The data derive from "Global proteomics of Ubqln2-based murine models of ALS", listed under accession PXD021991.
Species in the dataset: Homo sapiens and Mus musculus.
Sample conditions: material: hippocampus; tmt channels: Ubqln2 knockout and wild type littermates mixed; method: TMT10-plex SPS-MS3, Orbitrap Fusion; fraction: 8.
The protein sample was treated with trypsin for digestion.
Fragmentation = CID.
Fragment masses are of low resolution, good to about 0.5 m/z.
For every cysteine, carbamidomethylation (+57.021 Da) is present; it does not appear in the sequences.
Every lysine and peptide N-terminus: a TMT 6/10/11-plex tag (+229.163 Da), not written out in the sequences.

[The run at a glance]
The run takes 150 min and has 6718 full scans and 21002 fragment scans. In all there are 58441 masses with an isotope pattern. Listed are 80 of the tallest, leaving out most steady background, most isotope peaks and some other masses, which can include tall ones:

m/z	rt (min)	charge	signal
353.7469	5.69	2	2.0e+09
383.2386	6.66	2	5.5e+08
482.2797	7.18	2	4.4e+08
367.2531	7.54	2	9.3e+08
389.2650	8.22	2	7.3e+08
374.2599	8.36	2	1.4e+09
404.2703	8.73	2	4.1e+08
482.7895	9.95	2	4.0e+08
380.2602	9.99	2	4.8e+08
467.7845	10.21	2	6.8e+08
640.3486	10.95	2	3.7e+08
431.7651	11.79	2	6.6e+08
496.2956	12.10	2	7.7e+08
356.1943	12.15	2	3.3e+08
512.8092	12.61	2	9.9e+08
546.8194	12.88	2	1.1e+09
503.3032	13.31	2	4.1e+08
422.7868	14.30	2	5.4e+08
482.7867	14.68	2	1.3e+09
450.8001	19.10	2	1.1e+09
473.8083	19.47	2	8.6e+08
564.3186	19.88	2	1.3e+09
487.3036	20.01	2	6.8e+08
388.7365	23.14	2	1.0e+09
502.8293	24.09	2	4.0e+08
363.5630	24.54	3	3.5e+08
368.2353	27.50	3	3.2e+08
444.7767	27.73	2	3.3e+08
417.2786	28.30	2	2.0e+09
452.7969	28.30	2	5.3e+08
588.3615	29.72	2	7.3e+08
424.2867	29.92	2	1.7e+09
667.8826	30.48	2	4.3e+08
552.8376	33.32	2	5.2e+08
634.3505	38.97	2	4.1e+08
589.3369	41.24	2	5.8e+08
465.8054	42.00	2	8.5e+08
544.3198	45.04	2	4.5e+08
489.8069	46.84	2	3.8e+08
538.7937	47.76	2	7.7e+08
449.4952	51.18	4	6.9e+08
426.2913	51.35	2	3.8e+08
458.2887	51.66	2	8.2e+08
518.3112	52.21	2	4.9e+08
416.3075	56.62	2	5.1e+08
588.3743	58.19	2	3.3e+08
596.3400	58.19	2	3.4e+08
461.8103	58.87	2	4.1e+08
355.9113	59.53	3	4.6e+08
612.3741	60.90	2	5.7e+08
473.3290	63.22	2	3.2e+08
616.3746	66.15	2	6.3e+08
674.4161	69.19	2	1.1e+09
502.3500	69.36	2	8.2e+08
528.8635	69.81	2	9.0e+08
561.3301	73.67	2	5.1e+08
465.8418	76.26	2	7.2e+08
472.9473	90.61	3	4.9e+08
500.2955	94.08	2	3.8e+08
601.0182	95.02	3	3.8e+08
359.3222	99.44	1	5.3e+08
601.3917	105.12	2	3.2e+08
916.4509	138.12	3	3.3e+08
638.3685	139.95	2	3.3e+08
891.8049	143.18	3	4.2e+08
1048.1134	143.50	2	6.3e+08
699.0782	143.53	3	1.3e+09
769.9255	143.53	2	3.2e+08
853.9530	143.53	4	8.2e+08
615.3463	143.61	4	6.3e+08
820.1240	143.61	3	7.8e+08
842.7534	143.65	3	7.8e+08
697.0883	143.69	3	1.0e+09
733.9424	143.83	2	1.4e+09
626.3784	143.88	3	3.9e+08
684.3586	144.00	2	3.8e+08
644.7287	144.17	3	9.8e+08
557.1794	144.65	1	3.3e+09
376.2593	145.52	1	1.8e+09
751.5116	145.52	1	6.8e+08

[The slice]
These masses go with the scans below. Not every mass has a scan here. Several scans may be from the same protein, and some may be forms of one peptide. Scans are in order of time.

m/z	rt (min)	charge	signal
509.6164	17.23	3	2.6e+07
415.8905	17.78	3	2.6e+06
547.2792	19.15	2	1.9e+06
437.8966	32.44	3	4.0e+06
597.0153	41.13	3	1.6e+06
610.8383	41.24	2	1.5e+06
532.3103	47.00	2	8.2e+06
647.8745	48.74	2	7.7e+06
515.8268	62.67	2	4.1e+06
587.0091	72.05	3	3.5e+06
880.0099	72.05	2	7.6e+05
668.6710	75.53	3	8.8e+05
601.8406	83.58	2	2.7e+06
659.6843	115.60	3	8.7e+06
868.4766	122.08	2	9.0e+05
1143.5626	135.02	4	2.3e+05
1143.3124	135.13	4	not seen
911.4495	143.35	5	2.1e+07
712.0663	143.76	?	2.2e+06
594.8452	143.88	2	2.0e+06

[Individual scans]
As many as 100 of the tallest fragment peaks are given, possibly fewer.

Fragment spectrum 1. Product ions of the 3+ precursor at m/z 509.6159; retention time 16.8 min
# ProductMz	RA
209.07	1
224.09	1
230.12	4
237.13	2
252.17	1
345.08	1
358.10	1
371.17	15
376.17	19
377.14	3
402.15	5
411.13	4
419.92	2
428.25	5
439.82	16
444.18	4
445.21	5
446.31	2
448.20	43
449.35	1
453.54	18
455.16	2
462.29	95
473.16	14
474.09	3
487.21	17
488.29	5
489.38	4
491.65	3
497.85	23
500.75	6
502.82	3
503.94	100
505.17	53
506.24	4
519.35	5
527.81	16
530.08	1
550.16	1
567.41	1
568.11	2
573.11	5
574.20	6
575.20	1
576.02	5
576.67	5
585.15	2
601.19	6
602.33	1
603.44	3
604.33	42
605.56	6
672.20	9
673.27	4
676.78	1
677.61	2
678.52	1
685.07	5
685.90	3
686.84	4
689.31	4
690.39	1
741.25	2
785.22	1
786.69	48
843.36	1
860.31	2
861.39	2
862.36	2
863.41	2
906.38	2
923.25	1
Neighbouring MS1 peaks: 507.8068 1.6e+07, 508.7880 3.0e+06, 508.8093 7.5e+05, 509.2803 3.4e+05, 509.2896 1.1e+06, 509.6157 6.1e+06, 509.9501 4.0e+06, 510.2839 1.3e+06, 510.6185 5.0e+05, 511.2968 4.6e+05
Putative IDs:
  QN(deam)GAANHVEK [0.98]
Protein: Sodium/potassium/calcium exchanger 2 (Slc24a2, Q8BUN9)
Peak annotations:
mz,ion
462.29,b7(2+)
604.33,y3
376.17,y1
453.54,b7-18(2+) or b7-17(2+)
487.21,y2-18
527.81,y8(2+)
371.17,y4(2+)
473.16,b2
672.20,b5
601.19,b4
445.21,a2
428.25,y5(2+)
673.27,b5 M+1
377.14,y1 M+1
474.09,b2 M+1
585.15,y9(2+)
602.33,b4 M+1

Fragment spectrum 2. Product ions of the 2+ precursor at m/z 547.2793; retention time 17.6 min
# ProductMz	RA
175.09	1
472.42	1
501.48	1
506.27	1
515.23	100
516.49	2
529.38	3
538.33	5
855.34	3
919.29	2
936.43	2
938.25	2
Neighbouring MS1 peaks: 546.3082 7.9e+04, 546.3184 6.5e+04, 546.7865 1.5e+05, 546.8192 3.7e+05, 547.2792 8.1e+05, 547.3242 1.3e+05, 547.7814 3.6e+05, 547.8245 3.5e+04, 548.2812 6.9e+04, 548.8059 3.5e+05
Putative IDs:
  EMQVSDR [0.60]
  EAASEMAR [0.20]
The evidence is split between these peptides.
Protein: Nociceptin receptor (Oprl1, P35377), if the peptide is right
Peak annotations for the first candidate:
mz,ion
538.33,prec-18(2+)
919.29,b6
175.09,y1

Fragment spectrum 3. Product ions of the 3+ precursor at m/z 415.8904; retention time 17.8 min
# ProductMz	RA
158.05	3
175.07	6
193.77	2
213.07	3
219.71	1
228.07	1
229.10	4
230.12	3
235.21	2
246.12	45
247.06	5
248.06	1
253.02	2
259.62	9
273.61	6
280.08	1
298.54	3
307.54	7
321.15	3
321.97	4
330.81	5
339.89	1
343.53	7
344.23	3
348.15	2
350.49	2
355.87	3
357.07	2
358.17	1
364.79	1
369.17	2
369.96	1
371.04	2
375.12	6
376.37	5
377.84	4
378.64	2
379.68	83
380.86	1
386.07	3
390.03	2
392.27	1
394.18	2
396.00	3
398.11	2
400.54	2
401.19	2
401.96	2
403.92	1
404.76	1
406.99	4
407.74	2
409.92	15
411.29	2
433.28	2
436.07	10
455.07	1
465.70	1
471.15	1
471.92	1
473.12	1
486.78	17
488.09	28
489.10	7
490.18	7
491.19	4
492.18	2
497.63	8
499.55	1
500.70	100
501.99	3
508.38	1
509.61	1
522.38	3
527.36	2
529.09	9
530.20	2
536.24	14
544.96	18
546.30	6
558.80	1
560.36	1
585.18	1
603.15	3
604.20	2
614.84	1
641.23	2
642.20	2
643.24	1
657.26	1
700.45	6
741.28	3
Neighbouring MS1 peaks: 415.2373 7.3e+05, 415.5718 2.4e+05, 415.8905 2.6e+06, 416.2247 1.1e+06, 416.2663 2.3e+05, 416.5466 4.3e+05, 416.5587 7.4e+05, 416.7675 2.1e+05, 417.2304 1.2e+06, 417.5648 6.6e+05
Putative IDs:
  RCPDLEAR [0.99]
Protein: Mitogen-activated protein kinase kinase kinase kinase 5 (Map4k5, Q8BPM2)
Peak annotations:
mz,ion
500.70,b6(2+)
379.68,b4(2+)
246.12,y2
409.92,prec-18(3+)
536.24,b7(2+)
436.07,b5(2+)
375.12,y3
546.30,b2
175.07,y1
229.10,y2-17
158.05,y1-17

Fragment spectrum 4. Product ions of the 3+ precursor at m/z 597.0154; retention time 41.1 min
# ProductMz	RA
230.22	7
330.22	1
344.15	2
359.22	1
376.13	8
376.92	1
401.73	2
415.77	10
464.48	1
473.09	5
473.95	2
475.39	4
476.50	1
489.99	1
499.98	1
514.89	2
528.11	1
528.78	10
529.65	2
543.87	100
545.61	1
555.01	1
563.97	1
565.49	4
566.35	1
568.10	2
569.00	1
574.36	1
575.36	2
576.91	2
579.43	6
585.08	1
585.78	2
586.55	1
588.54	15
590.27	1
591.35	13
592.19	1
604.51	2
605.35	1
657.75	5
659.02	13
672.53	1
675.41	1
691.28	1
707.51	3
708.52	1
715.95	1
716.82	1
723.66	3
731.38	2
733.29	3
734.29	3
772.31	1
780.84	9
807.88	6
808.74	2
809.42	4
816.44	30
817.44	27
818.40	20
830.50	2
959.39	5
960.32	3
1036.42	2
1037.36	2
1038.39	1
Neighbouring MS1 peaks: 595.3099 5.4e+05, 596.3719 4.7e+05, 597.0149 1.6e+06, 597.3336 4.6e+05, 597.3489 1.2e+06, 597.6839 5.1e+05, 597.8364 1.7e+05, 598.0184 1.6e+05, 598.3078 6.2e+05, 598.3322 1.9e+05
Putative IDs:
  NEKPEEEVK [0.99]
Protein: Spliceosome-associated protein CWC27 homolog (Cwc27, Q3TKY6)
Peak annotations:
mz,ion
659.02,y7(2+)
415.77,b3(2+)
528.78,b5(2+)
376.13,y1
473.09,b2
657.75,b7(2+)
959.39,y6
707.51,b8(2+)
960.32,y6 M+1
733.29,y4
473.95,b2 M+1

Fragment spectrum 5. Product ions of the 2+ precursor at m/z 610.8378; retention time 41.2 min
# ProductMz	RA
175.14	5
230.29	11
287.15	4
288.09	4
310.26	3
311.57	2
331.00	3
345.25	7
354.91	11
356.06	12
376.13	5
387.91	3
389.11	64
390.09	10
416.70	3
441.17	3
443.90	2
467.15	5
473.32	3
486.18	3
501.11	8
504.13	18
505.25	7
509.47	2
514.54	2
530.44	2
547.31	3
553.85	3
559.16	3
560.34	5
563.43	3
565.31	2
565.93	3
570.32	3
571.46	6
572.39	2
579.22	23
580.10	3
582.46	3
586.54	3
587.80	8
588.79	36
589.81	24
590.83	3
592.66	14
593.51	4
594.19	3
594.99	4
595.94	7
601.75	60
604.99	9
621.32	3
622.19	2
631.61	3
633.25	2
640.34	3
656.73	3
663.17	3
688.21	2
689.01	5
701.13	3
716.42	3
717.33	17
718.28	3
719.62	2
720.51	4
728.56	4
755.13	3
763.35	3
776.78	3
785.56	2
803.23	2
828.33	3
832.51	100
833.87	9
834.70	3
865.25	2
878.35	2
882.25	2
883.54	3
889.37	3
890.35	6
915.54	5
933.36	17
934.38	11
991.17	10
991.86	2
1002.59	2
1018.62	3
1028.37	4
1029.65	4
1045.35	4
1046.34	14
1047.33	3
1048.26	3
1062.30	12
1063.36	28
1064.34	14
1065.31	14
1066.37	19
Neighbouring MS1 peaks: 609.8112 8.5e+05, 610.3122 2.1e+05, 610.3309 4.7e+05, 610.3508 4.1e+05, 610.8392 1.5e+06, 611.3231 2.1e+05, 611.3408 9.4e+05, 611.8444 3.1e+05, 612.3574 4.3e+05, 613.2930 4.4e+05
Putative IDs:
  GTISEDTIR [0.65]
  GTLSEDTIR [0.35]
Mass alone cannot separate the I and L versions.
Protein: Tumor susceptibility gene 101 protein (Tsg101, Q61187) (or a close relative)
Peak annotations for the first candidate:
mz,ion
832.51,b6
389.11,y3
601.75,prec-18(2+)
504.13,y4
717.33,b5
933.36,b7
1046.34,b8
934.38,y8
390.09,y3 M+1
505.25,y4 M+1
175.14,y1
287.15,b1
288.09,y2
718.28,b5 M+1
570.32,b4-18
473.32,a3
1047.33,b8 M+1
486.18,y4-18
633.25,y5

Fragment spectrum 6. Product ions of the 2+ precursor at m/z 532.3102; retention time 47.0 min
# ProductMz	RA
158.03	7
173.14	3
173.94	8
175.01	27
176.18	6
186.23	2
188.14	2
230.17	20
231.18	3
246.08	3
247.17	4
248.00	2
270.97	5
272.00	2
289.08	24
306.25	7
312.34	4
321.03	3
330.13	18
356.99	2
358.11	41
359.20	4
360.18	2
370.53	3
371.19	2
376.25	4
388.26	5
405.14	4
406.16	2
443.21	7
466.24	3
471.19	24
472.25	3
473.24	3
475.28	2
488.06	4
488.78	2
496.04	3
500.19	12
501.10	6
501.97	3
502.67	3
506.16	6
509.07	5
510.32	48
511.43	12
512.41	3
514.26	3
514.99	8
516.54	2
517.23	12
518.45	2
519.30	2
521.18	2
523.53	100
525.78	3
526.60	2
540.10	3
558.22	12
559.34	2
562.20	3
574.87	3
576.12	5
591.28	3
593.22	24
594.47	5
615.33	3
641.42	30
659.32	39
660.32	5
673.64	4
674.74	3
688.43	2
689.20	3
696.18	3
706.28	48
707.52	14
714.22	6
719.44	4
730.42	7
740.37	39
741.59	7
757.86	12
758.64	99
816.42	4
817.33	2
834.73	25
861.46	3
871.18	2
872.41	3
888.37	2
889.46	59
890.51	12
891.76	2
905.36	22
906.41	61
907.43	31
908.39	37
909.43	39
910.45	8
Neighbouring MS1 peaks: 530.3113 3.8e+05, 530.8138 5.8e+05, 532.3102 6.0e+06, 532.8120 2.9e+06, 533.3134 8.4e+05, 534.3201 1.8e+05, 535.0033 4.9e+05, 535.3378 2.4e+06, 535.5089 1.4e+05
Putative IDs:
  QLSTVMR [0.99]
Protein: Glia-derived nexin (Serpine2, Q07235)
Peak annotations:
mz,ion
523.53,prec-18(2+)
889.46,b6
706.28,y6
358.11,b1
659.32,b4
740.37,b5-18
175.01,y1
289.08,y2-17
471.19,b2
593.22,y5
330.13,a1
558.22,b3
890.51,b6 M+1
158.03,y1-17
443.21,a2
506.16,y4
660.32,b4 M+1
405.14,y3
359.20,b1 M+1
472.25,b2 M+1
872.41,b6-17
559.34,b3 M+1

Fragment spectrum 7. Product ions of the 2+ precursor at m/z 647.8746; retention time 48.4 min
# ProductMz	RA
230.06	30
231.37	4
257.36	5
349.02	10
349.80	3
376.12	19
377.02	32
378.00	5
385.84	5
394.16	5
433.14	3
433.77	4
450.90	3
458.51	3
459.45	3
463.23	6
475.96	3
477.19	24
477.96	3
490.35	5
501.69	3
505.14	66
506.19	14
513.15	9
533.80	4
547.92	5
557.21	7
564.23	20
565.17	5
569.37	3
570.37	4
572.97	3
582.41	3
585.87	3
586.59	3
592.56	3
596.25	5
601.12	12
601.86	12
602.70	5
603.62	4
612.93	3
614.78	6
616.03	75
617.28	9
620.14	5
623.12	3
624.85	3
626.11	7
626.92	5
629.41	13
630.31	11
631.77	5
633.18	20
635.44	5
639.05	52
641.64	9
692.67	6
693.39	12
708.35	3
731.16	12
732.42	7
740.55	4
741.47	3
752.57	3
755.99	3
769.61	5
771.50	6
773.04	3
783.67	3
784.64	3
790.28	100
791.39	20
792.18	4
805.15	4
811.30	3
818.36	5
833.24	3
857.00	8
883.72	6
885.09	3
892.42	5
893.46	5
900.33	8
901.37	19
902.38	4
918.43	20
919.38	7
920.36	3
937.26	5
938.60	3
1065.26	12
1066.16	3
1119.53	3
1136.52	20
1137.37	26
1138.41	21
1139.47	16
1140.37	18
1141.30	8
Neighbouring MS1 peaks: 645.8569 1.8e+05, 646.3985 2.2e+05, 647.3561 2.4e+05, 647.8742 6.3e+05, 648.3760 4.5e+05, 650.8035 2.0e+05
Putative IDs:
  FQPESTK [0.99]
Protein: Glia-derived nexin (Serpine2, Q07235)
Peak annotations:
mz,ion
790.28,y5
505.14,b2
639.05,prec-18(2+)
377.02,b1
477.19,y2 or a2
918.43,y6
564.23,y3
791.39,y5 M+1
901.37,b6-18 or y6-17
376.12,y1
506.19,b2 M+1
731.16,b4
693.39,y4
349.02,a1
900.33,y6-18
818.36,b5
378.00,b1 M+1
565.17,y3 M+1

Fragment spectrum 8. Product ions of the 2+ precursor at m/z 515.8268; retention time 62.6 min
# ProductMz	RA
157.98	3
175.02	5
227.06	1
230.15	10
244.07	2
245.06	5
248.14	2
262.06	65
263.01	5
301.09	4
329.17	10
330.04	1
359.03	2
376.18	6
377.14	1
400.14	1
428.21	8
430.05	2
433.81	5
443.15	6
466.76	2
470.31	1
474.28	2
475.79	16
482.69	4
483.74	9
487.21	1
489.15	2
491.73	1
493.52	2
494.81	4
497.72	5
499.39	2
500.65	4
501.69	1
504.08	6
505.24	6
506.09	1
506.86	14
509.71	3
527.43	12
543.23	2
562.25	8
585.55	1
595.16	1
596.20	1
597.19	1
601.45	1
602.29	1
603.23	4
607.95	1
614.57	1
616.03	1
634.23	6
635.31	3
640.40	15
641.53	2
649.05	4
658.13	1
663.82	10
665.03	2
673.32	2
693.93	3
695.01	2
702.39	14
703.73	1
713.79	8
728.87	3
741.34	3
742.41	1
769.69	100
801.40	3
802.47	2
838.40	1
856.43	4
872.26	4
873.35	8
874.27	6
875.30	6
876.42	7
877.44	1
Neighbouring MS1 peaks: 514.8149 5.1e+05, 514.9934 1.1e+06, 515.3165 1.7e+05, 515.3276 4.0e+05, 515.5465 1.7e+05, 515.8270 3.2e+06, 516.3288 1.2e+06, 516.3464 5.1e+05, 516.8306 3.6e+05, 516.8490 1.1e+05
Putative IDs:
  VVVLESR [0.50]
  VVVIESR [0.50]
Mass alone cannot separate the I and L versions.
Protein: Mitogen-activated protein kinase kinase kinase kinase 5 (Map4k5, Q8BPM2) (or a close relative)
Peak annotations for the first candidate:
mz,ion
769.69,b5
262.06,y2
640.40,b4
506.86,prec-18(2+)
702.39,y6
527.43,b3
329.17,b1
428.21,b2
245.06,y2-17
175.02,y1
301.09,a1
603.23,y5
856.43,b6
641.53,b4 M+1

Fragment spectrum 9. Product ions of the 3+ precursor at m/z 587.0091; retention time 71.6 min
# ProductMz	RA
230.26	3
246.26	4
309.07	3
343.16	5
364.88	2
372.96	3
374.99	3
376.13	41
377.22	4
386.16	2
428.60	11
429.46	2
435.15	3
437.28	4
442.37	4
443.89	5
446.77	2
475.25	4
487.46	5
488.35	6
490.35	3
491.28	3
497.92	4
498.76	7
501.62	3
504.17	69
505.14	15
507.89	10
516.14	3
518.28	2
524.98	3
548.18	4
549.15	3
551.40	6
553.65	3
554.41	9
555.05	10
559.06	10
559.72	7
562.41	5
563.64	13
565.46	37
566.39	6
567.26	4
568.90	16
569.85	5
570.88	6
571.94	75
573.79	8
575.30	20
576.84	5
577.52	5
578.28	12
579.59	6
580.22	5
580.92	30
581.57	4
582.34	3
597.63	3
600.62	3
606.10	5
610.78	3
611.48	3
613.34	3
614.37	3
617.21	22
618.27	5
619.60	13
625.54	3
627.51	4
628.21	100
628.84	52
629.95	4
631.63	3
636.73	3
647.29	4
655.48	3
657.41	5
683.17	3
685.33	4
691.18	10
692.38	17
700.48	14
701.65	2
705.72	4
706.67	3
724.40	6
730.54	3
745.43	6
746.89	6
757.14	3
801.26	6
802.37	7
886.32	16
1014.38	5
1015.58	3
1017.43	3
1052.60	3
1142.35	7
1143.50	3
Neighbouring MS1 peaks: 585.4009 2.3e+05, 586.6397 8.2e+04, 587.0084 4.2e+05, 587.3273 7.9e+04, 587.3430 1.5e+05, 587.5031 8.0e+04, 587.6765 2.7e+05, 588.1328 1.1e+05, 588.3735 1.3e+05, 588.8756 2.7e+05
Putative IDs:
  IVGNGSEQQLQK [0.98]
Protein: Rab GTPase-activating protein 1 (Rabgap1, A2AWA9)
Peak annotations:
mz,ion
628.21,b10(2+)
571.94,b9(2+)
504.17,y2
376.13,y1
580.92,prec-18(3+)
617.21,y3
692.38,b11(2+)
886.32,b7
505.14,y2 M+1
507.89,b8(2+)
745.43,y4
1014.38,b8
343.16,b1
618.27,y3 M+1
377.22,y1 M+1
613.34,b4
1015.58,b8 M+1
501.62,y6(2+)

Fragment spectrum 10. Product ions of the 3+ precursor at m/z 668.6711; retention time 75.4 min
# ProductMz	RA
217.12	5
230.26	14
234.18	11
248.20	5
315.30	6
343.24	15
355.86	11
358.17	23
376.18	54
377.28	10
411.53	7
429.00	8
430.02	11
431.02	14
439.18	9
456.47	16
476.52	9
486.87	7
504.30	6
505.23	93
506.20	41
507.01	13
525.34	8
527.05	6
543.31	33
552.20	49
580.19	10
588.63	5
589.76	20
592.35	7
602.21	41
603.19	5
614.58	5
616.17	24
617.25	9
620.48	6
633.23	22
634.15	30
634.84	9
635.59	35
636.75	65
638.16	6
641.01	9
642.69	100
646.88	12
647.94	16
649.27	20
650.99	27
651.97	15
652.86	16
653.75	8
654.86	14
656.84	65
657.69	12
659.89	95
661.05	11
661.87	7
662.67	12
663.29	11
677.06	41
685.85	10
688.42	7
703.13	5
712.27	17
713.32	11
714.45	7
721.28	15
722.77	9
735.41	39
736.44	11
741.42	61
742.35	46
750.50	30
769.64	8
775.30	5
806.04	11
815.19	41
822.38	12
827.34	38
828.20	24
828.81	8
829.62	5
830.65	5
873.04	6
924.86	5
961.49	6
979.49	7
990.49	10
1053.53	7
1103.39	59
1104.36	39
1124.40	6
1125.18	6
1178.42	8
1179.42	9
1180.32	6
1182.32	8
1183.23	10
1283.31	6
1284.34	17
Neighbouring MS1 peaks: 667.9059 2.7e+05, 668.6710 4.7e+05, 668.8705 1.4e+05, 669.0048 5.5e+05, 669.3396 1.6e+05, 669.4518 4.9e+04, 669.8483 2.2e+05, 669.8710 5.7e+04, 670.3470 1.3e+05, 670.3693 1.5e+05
Putative IDs:
  QPWADPEETSEEK [0.99]
Protein: Vesicular glutamate transporter 2 (Slc17a6, Q8BLE7)
Peak annotations:
mz,ion
642.69,b9(2+)
505.23,y2
741.42,b11-18(2+)
376.18,y1
506.20,y2 M+1
815.19,b12(2+)
827.34,b5
634.15,y3
750.50,b11(2+)
828.20,b5 M+1
358.17,b1
633.23,b9-18(2+)
589.76,y8(2+)
712.27,b4
721.28,y4
646.88,y9(2+)
662.67,prec-18(3+)
822.38,y5
377.28,y1 M+1
685.85,b10(2+)
580.19,y8-18(2+)
1053.53,b7
775.30,y11(2+)

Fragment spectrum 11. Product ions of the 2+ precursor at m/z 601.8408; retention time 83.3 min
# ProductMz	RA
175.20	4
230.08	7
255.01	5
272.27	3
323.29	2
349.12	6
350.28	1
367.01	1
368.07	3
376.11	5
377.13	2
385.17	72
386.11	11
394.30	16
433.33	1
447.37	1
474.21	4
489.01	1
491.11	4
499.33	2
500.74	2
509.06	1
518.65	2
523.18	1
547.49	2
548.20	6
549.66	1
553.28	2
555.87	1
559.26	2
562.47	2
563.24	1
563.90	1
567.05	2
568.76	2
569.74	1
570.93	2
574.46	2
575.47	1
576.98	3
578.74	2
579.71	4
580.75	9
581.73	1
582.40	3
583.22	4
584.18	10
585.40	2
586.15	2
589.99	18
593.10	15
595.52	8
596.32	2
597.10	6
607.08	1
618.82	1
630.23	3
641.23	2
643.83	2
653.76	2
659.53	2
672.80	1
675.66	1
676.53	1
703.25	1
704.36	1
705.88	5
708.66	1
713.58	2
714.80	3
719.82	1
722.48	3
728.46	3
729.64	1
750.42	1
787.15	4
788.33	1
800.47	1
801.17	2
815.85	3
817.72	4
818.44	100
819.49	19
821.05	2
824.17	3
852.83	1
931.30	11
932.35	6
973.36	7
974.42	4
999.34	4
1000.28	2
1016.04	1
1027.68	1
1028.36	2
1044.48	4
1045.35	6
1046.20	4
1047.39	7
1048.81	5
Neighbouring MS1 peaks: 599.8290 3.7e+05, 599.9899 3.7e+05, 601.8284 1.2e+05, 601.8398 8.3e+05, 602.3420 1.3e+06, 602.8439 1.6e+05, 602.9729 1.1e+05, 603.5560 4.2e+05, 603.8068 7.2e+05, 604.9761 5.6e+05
Putative IDs:
  PFQTDLPR [0.60]
Peak annotations:
mz,ion
818.44,b5
385.17,y3
819.49,b5 M+1
593.10,prec-18(2+)
386.11,y3 M+1
931.30,b6
584.18,b3-18 or y5-17
932.35,b6 M+1
175.20,y1
474.21,b2
583.22,y5-18
272.27,y2
574.46,a3

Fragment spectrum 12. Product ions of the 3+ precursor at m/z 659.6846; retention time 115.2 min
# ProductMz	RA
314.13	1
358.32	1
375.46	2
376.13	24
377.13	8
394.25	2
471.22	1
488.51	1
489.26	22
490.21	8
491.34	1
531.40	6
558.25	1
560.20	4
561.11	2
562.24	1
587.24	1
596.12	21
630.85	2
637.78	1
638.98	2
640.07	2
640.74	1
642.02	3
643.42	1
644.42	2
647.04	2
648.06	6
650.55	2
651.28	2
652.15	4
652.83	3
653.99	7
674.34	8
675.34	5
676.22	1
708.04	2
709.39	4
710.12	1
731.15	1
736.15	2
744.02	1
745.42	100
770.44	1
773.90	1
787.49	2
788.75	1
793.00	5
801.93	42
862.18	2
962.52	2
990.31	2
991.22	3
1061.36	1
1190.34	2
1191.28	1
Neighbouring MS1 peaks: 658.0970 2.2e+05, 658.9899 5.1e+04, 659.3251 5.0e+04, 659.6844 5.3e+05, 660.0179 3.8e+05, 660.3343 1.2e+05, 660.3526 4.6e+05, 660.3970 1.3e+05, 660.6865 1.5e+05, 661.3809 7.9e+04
Putative IDs:
  EEMDGAQAELNALK [0.99]
Protein: Tumor susceptibility gene 101 protein (Tsg101, Q61187)
Peak annotations:
mz,ion
745.42,y12(2+)
376.13,y1
489.26,y2
596.12,b9(2+)
674.34,y4
490.21,y2 M+1
377.13,y1 M+1
531.40,b8(2+)
675.34,y4 M+1
652.15,b10(2+)
560.20,y3
709.39,b11(2+)
990.31,b7
561.11,y3 M+1

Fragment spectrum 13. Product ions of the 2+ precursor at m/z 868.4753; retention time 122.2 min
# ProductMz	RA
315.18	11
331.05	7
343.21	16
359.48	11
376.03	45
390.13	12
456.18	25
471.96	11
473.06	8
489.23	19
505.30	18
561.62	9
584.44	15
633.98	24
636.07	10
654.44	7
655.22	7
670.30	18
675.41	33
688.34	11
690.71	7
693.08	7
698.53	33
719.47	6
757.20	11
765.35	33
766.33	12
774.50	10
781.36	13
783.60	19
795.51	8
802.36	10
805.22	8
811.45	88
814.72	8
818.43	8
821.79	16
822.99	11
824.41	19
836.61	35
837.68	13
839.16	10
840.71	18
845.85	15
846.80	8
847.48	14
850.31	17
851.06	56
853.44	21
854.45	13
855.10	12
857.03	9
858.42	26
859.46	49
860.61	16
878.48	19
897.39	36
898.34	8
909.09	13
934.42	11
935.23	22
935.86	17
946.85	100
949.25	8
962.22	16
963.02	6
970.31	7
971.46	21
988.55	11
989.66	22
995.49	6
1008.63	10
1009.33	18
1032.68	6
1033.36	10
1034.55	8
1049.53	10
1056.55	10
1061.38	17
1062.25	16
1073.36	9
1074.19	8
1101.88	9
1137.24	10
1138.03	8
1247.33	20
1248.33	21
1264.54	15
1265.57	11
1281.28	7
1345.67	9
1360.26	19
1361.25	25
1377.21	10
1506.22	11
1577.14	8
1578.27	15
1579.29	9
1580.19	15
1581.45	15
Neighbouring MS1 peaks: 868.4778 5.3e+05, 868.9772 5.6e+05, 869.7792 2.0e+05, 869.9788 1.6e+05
Putative IDs:
  ELSENCVWLK [0.99]
Protein: Protein diaphanous homolog 2 (Diaph2, O70566)
Peak annotations:
mz,ion
859.46,prec-18(2+)
376.03,y1
675.41,y3
1247.33,b8
489.23,y2
670.30,b4-18
1061.38,b7
962.22,b6
1264.54,y8
688.34,b4
471.96,b2
1265.57,y8 M+1
934.42,y5
757.20,y4-17
774.50,y4
802.36,b5
331.05,a1

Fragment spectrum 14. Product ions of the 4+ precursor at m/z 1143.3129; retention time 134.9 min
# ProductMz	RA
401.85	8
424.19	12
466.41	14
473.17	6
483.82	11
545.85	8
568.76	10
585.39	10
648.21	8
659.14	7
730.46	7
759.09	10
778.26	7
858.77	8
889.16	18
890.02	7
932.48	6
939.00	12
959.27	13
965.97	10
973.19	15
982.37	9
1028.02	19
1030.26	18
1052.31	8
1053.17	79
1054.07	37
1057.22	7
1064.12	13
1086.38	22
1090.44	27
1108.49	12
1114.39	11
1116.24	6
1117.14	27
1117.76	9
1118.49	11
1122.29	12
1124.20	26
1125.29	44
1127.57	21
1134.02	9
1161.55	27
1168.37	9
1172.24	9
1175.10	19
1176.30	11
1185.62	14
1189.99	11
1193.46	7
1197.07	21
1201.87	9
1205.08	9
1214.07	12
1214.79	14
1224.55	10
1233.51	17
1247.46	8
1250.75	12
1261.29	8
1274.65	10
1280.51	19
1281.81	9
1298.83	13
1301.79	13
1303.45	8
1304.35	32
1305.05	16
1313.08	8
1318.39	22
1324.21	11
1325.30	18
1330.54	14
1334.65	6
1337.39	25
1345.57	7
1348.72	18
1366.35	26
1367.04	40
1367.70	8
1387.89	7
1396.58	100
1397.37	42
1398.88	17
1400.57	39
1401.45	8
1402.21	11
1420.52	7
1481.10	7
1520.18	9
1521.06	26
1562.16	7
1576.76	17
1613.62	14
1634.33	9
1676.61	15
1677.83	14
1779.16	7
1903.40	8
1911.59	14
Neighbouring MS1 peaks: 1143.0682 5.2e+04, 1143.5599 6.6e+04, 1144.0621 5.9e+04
Putative IDs:
  IELPNSTSTEVEM(ox)TPSSEASEPVQN(deam)GNLSHNIEAADAPK isolated at M+1 [0.40]
  IELPNSTSTEVEM(ox)TPSSEASEPVQNGNLSHN(deam)IEAADAPK isolated at M+1 [0.15]
Protein: Sodium/potassium/calcium exchanger 2 (Slc24a2, Q8BUN9), if the peptide is right
Peak annotations for the first candidate:
mz,ion
1396.58,y25(2+)
1053.17,y18(2+)
1125.29,b19(2+)
1367.04,y37(3+)
1400.57,b11
1304.35,y23(2+)
1090.44,y29(3+)
1521.06,y27(2+)
1197.07,y21(2+)
1233.51,b21(2+)
1911.59,b34-18(2+)
1301.79,b10
585.39,b3
1281.81,b22(2+)
1117.76,y19(2+)
1261.29,y22(2+)
1401.45,b11 M+1
1387.89,y25-18(2+)
1481.10,b26(2+)
730.46,y5
1057.22,y28(3+)
1116.24,b19-18(2+)
473.17,y2

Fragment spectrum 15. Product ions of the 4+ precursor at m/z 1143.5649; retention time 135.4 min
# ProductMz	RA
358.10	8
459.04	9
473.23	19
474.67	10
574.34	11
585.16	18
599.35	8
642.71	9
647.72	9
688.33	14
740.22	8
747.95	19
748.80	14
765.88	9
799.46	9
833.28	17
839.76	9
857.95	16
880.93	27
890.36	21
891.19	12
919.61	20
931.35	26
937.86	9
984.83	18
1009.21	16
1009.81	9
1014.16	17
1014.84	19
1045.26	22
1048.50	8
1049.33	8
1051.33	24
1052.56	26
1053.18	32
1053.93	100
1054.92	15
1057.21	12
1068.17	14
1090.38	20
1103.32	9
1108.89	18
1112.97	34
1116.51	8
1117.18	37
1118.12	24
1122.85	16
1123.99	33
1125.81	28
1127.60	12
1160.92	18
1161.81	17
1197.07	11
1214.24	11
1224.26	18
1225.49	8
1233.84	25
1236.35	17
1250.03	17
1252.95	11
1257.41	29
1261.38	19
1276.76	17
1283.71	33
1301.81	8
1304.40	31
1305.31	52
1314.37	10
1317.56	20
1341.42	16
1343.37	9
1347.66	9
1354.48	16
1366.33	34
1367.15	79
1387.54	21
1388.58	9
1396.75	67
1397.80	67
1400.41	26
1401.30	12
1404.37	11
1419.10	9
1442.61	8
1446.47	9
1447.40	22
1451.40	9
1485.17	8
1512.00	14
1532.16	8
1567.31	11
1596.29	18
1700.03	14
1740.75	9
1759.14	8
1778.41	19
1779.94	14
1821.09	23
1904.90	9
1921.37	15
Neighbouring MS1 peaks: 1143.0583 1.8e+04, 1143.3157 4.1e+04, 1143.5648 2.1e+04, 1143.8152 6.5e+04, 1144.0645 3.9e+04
Putative IDs:
  IELPNSTSTEVEM(ox)TPSSEASEPVQN(deam)GNLSHNIEAADAPK isolated at M+2 [0.55]
  IELPNSTSTEVEM(ox)TPSSEASEPVQNGNLSHNIEAADAPK isolated at M+3 [0.10]
  IELPN(deam)STSTEVEM(ox)TPSSEASEPVQNGNLSHNIEAADAPK isolated at M+2 [0.10]
  IELPNSTSTEVEM(ox)TPSSEASEPVQ(deam)NGNLSHNIEAADAPK isolated at M+2 [0.05]
A deamidated peptide is hard to tell from a heavier isotope of the unmodified one.
Protein: Sodium/potassium/calcium exchanger 2 (Slc24a2, Q8BUN9), if the peptide is right
Peak annotations for the first candidate:
mz,ion
1396.75,y25(2+)
1283.71,b10-18
1053.18,y18(2+)
1304.40,y23(2+)
1447.40,y26(2+)
1090.38,y29(3+)
1261.38,y22(2+)
473.23,y2
747.95,y12(2+)
1276.76,y10-18
1197.07,y21(2+)
1301.81,b10

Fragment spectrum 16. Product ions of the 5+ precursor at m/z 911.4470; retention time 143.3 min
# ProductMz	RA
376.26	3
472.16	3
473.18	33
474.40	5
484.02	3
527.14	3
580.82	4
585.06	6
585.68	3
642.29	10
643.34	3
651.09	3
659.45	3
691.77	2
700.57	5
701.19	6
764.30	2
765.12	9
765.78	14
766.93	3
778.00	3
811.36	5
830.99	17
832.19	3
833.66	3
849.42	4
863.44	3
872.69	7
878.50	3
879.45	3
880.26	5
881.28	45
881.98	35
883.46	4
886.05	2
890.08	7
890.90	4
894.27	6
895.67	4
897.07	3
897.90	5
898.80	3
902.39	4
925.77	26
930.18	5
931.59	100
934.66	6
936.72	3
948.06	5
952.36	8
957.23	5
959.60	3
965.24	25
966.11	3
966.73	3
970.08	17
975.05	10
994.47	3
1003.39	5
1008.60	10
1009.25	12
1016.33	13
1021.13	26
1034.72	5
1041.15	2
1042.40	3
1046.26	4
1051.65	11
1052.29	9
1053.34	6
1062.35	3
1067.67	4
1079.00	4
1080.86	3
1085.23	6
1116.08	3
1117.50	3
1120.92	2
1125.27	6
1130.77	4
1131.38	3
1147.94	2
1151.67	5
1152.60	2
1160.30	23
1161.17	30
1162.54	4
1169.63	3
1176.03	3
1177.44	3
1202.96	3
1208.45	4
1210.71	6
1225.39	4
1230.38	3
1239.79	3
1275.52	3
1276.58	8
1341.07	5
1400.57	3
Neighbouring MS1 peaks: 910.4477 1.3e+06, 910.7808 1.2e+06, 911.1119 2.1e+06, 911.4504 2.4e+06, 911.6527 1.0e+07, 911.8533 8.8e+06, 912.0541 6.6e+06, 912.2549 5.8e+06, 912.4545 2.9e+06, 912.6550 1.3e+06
Putative IDs:
  IELPNSTSTEVEMTPSSEASEPVQN(deam)GNLSHNIEAADAPK [0.60]
  IELPNSTSTEVEMTPSSEASEPVQNGNLSHN(deam)IEAADAPK [0.15]
  IELPNSTSTEVEMTPSSEASEPVQNGN(deam)LSHNIEAADAPK [0.10]
The site of the modification is ambiguous.
Protein: Sodium/potassium/calcium exchanger 2 (Slc24a2, Q8BUN9)
Peak annotations for the first candidate:
mz,ion
931.59,y25(3+)
473.18,y2
1161.17,y20(2+)
965.24,y26(3+)
830.99,b13(2+)
1009.25,y27(3+)
642.29,y4-17
883.46,b6
643.34,y4-17 M+1
376.26,y1
472.16,b2
659.45,y4

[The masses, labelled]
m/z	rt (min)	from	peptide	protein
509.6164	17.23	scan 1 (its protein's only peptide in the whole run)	QN(deam)GAANHVEK	Slc24a2 (rests on one peptide)
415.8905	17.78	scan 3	RCPDLEAR	Map4k5
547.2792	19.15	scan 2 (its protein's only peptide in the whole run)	EMQVSDR (uncertain)	Oprl1, if the peptide is right (rests on one peptide)
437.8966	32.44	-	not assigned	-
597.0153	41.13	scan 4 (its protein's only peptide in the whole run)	NEKPEEEVK	Cwc27 (rests on one peptide)
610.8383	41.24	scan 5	GTISEDTIR (I or L uncertain)	Tsg101 (or a close relative)
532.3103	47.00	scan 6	QLSTVMR	Serpine2
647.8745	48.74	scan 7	FQPESTK	Serpine2
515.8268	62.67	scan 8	VVVLESR (I or L uncertain)	Map4k5 (or a close relative)
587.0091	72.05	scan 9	IVGNGSEQQLQK	Rabgap1
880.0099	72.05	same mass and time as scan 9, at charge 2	IVGNGSEQQLQK	Rabgap1
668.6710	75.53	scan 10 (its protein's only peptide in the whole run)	QPWADPEETSEEK	Slc17a6 (rests on one peptide)
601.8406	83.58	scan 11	PFQTDLPR (uncertain)	-
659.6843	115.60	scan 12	EEMDGAQAELNALK	Tsg101
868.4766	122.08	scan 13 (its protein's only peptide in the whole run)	ELSENCVWLK	Diaph2 (rests on one peptide)
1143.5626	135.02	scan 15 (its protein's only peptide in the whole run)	IELPNSTSTEVEM(ox)TPSSEASEPVQN(deam)GNLSHNIEAADAPK isolated at M+2 (uncertain)	Slc24a2, if the peptide is right (rests on one peptide)
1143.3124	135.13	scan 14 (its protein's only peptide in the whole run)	IELPNSTSTEVEM(ox)TPSSEASEPVQN(deam)GNLSHNIEAADAPK isolated at M+1 (only a guess)	Slc24a2, if the peptide is right (rests on one peptide)
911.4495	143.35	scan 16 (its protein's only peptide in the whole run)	IELPNSTSTEVEMTPSSEASEPVQN(deam)GNLSHNIEAADAPK (site uncertain)	Slc24a2 (rests on one peptide)
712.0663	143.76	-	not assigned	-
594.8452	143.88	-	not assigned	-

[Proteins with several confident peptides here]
- Scans 1 and 16: 2 peptides of Sodium/potassium/calcium exchanger 2 (Slc24a2, Q8BUN9). These scans cover residues 403-451 of its 666 residues. Scans 14 and 15 may belong here too.
- Scans 3 and 8: 2 peptides of Mitogen-activated protein kinase kinase kinase kinase 5 (Map4k5, Q8BPM2). These scans cover residues 417-424 and 820-826 of its 847 residues. 1 of the peptides could also come from a close relative.
- Scans 5 and 12: 2 peptides of Tumor susceptibility gene 101 protein (Tsg101, Q61187). These scans cover residues 220-228 and 245-258 of its 391 residues. 1 of the peptides could also come from a close relative.
- Scans 6 and 7: 2 peptides of Glia-derived nexin (Serpine2, Q07235). These scans cover residues 76-82 and 197-203 of its 397 residues.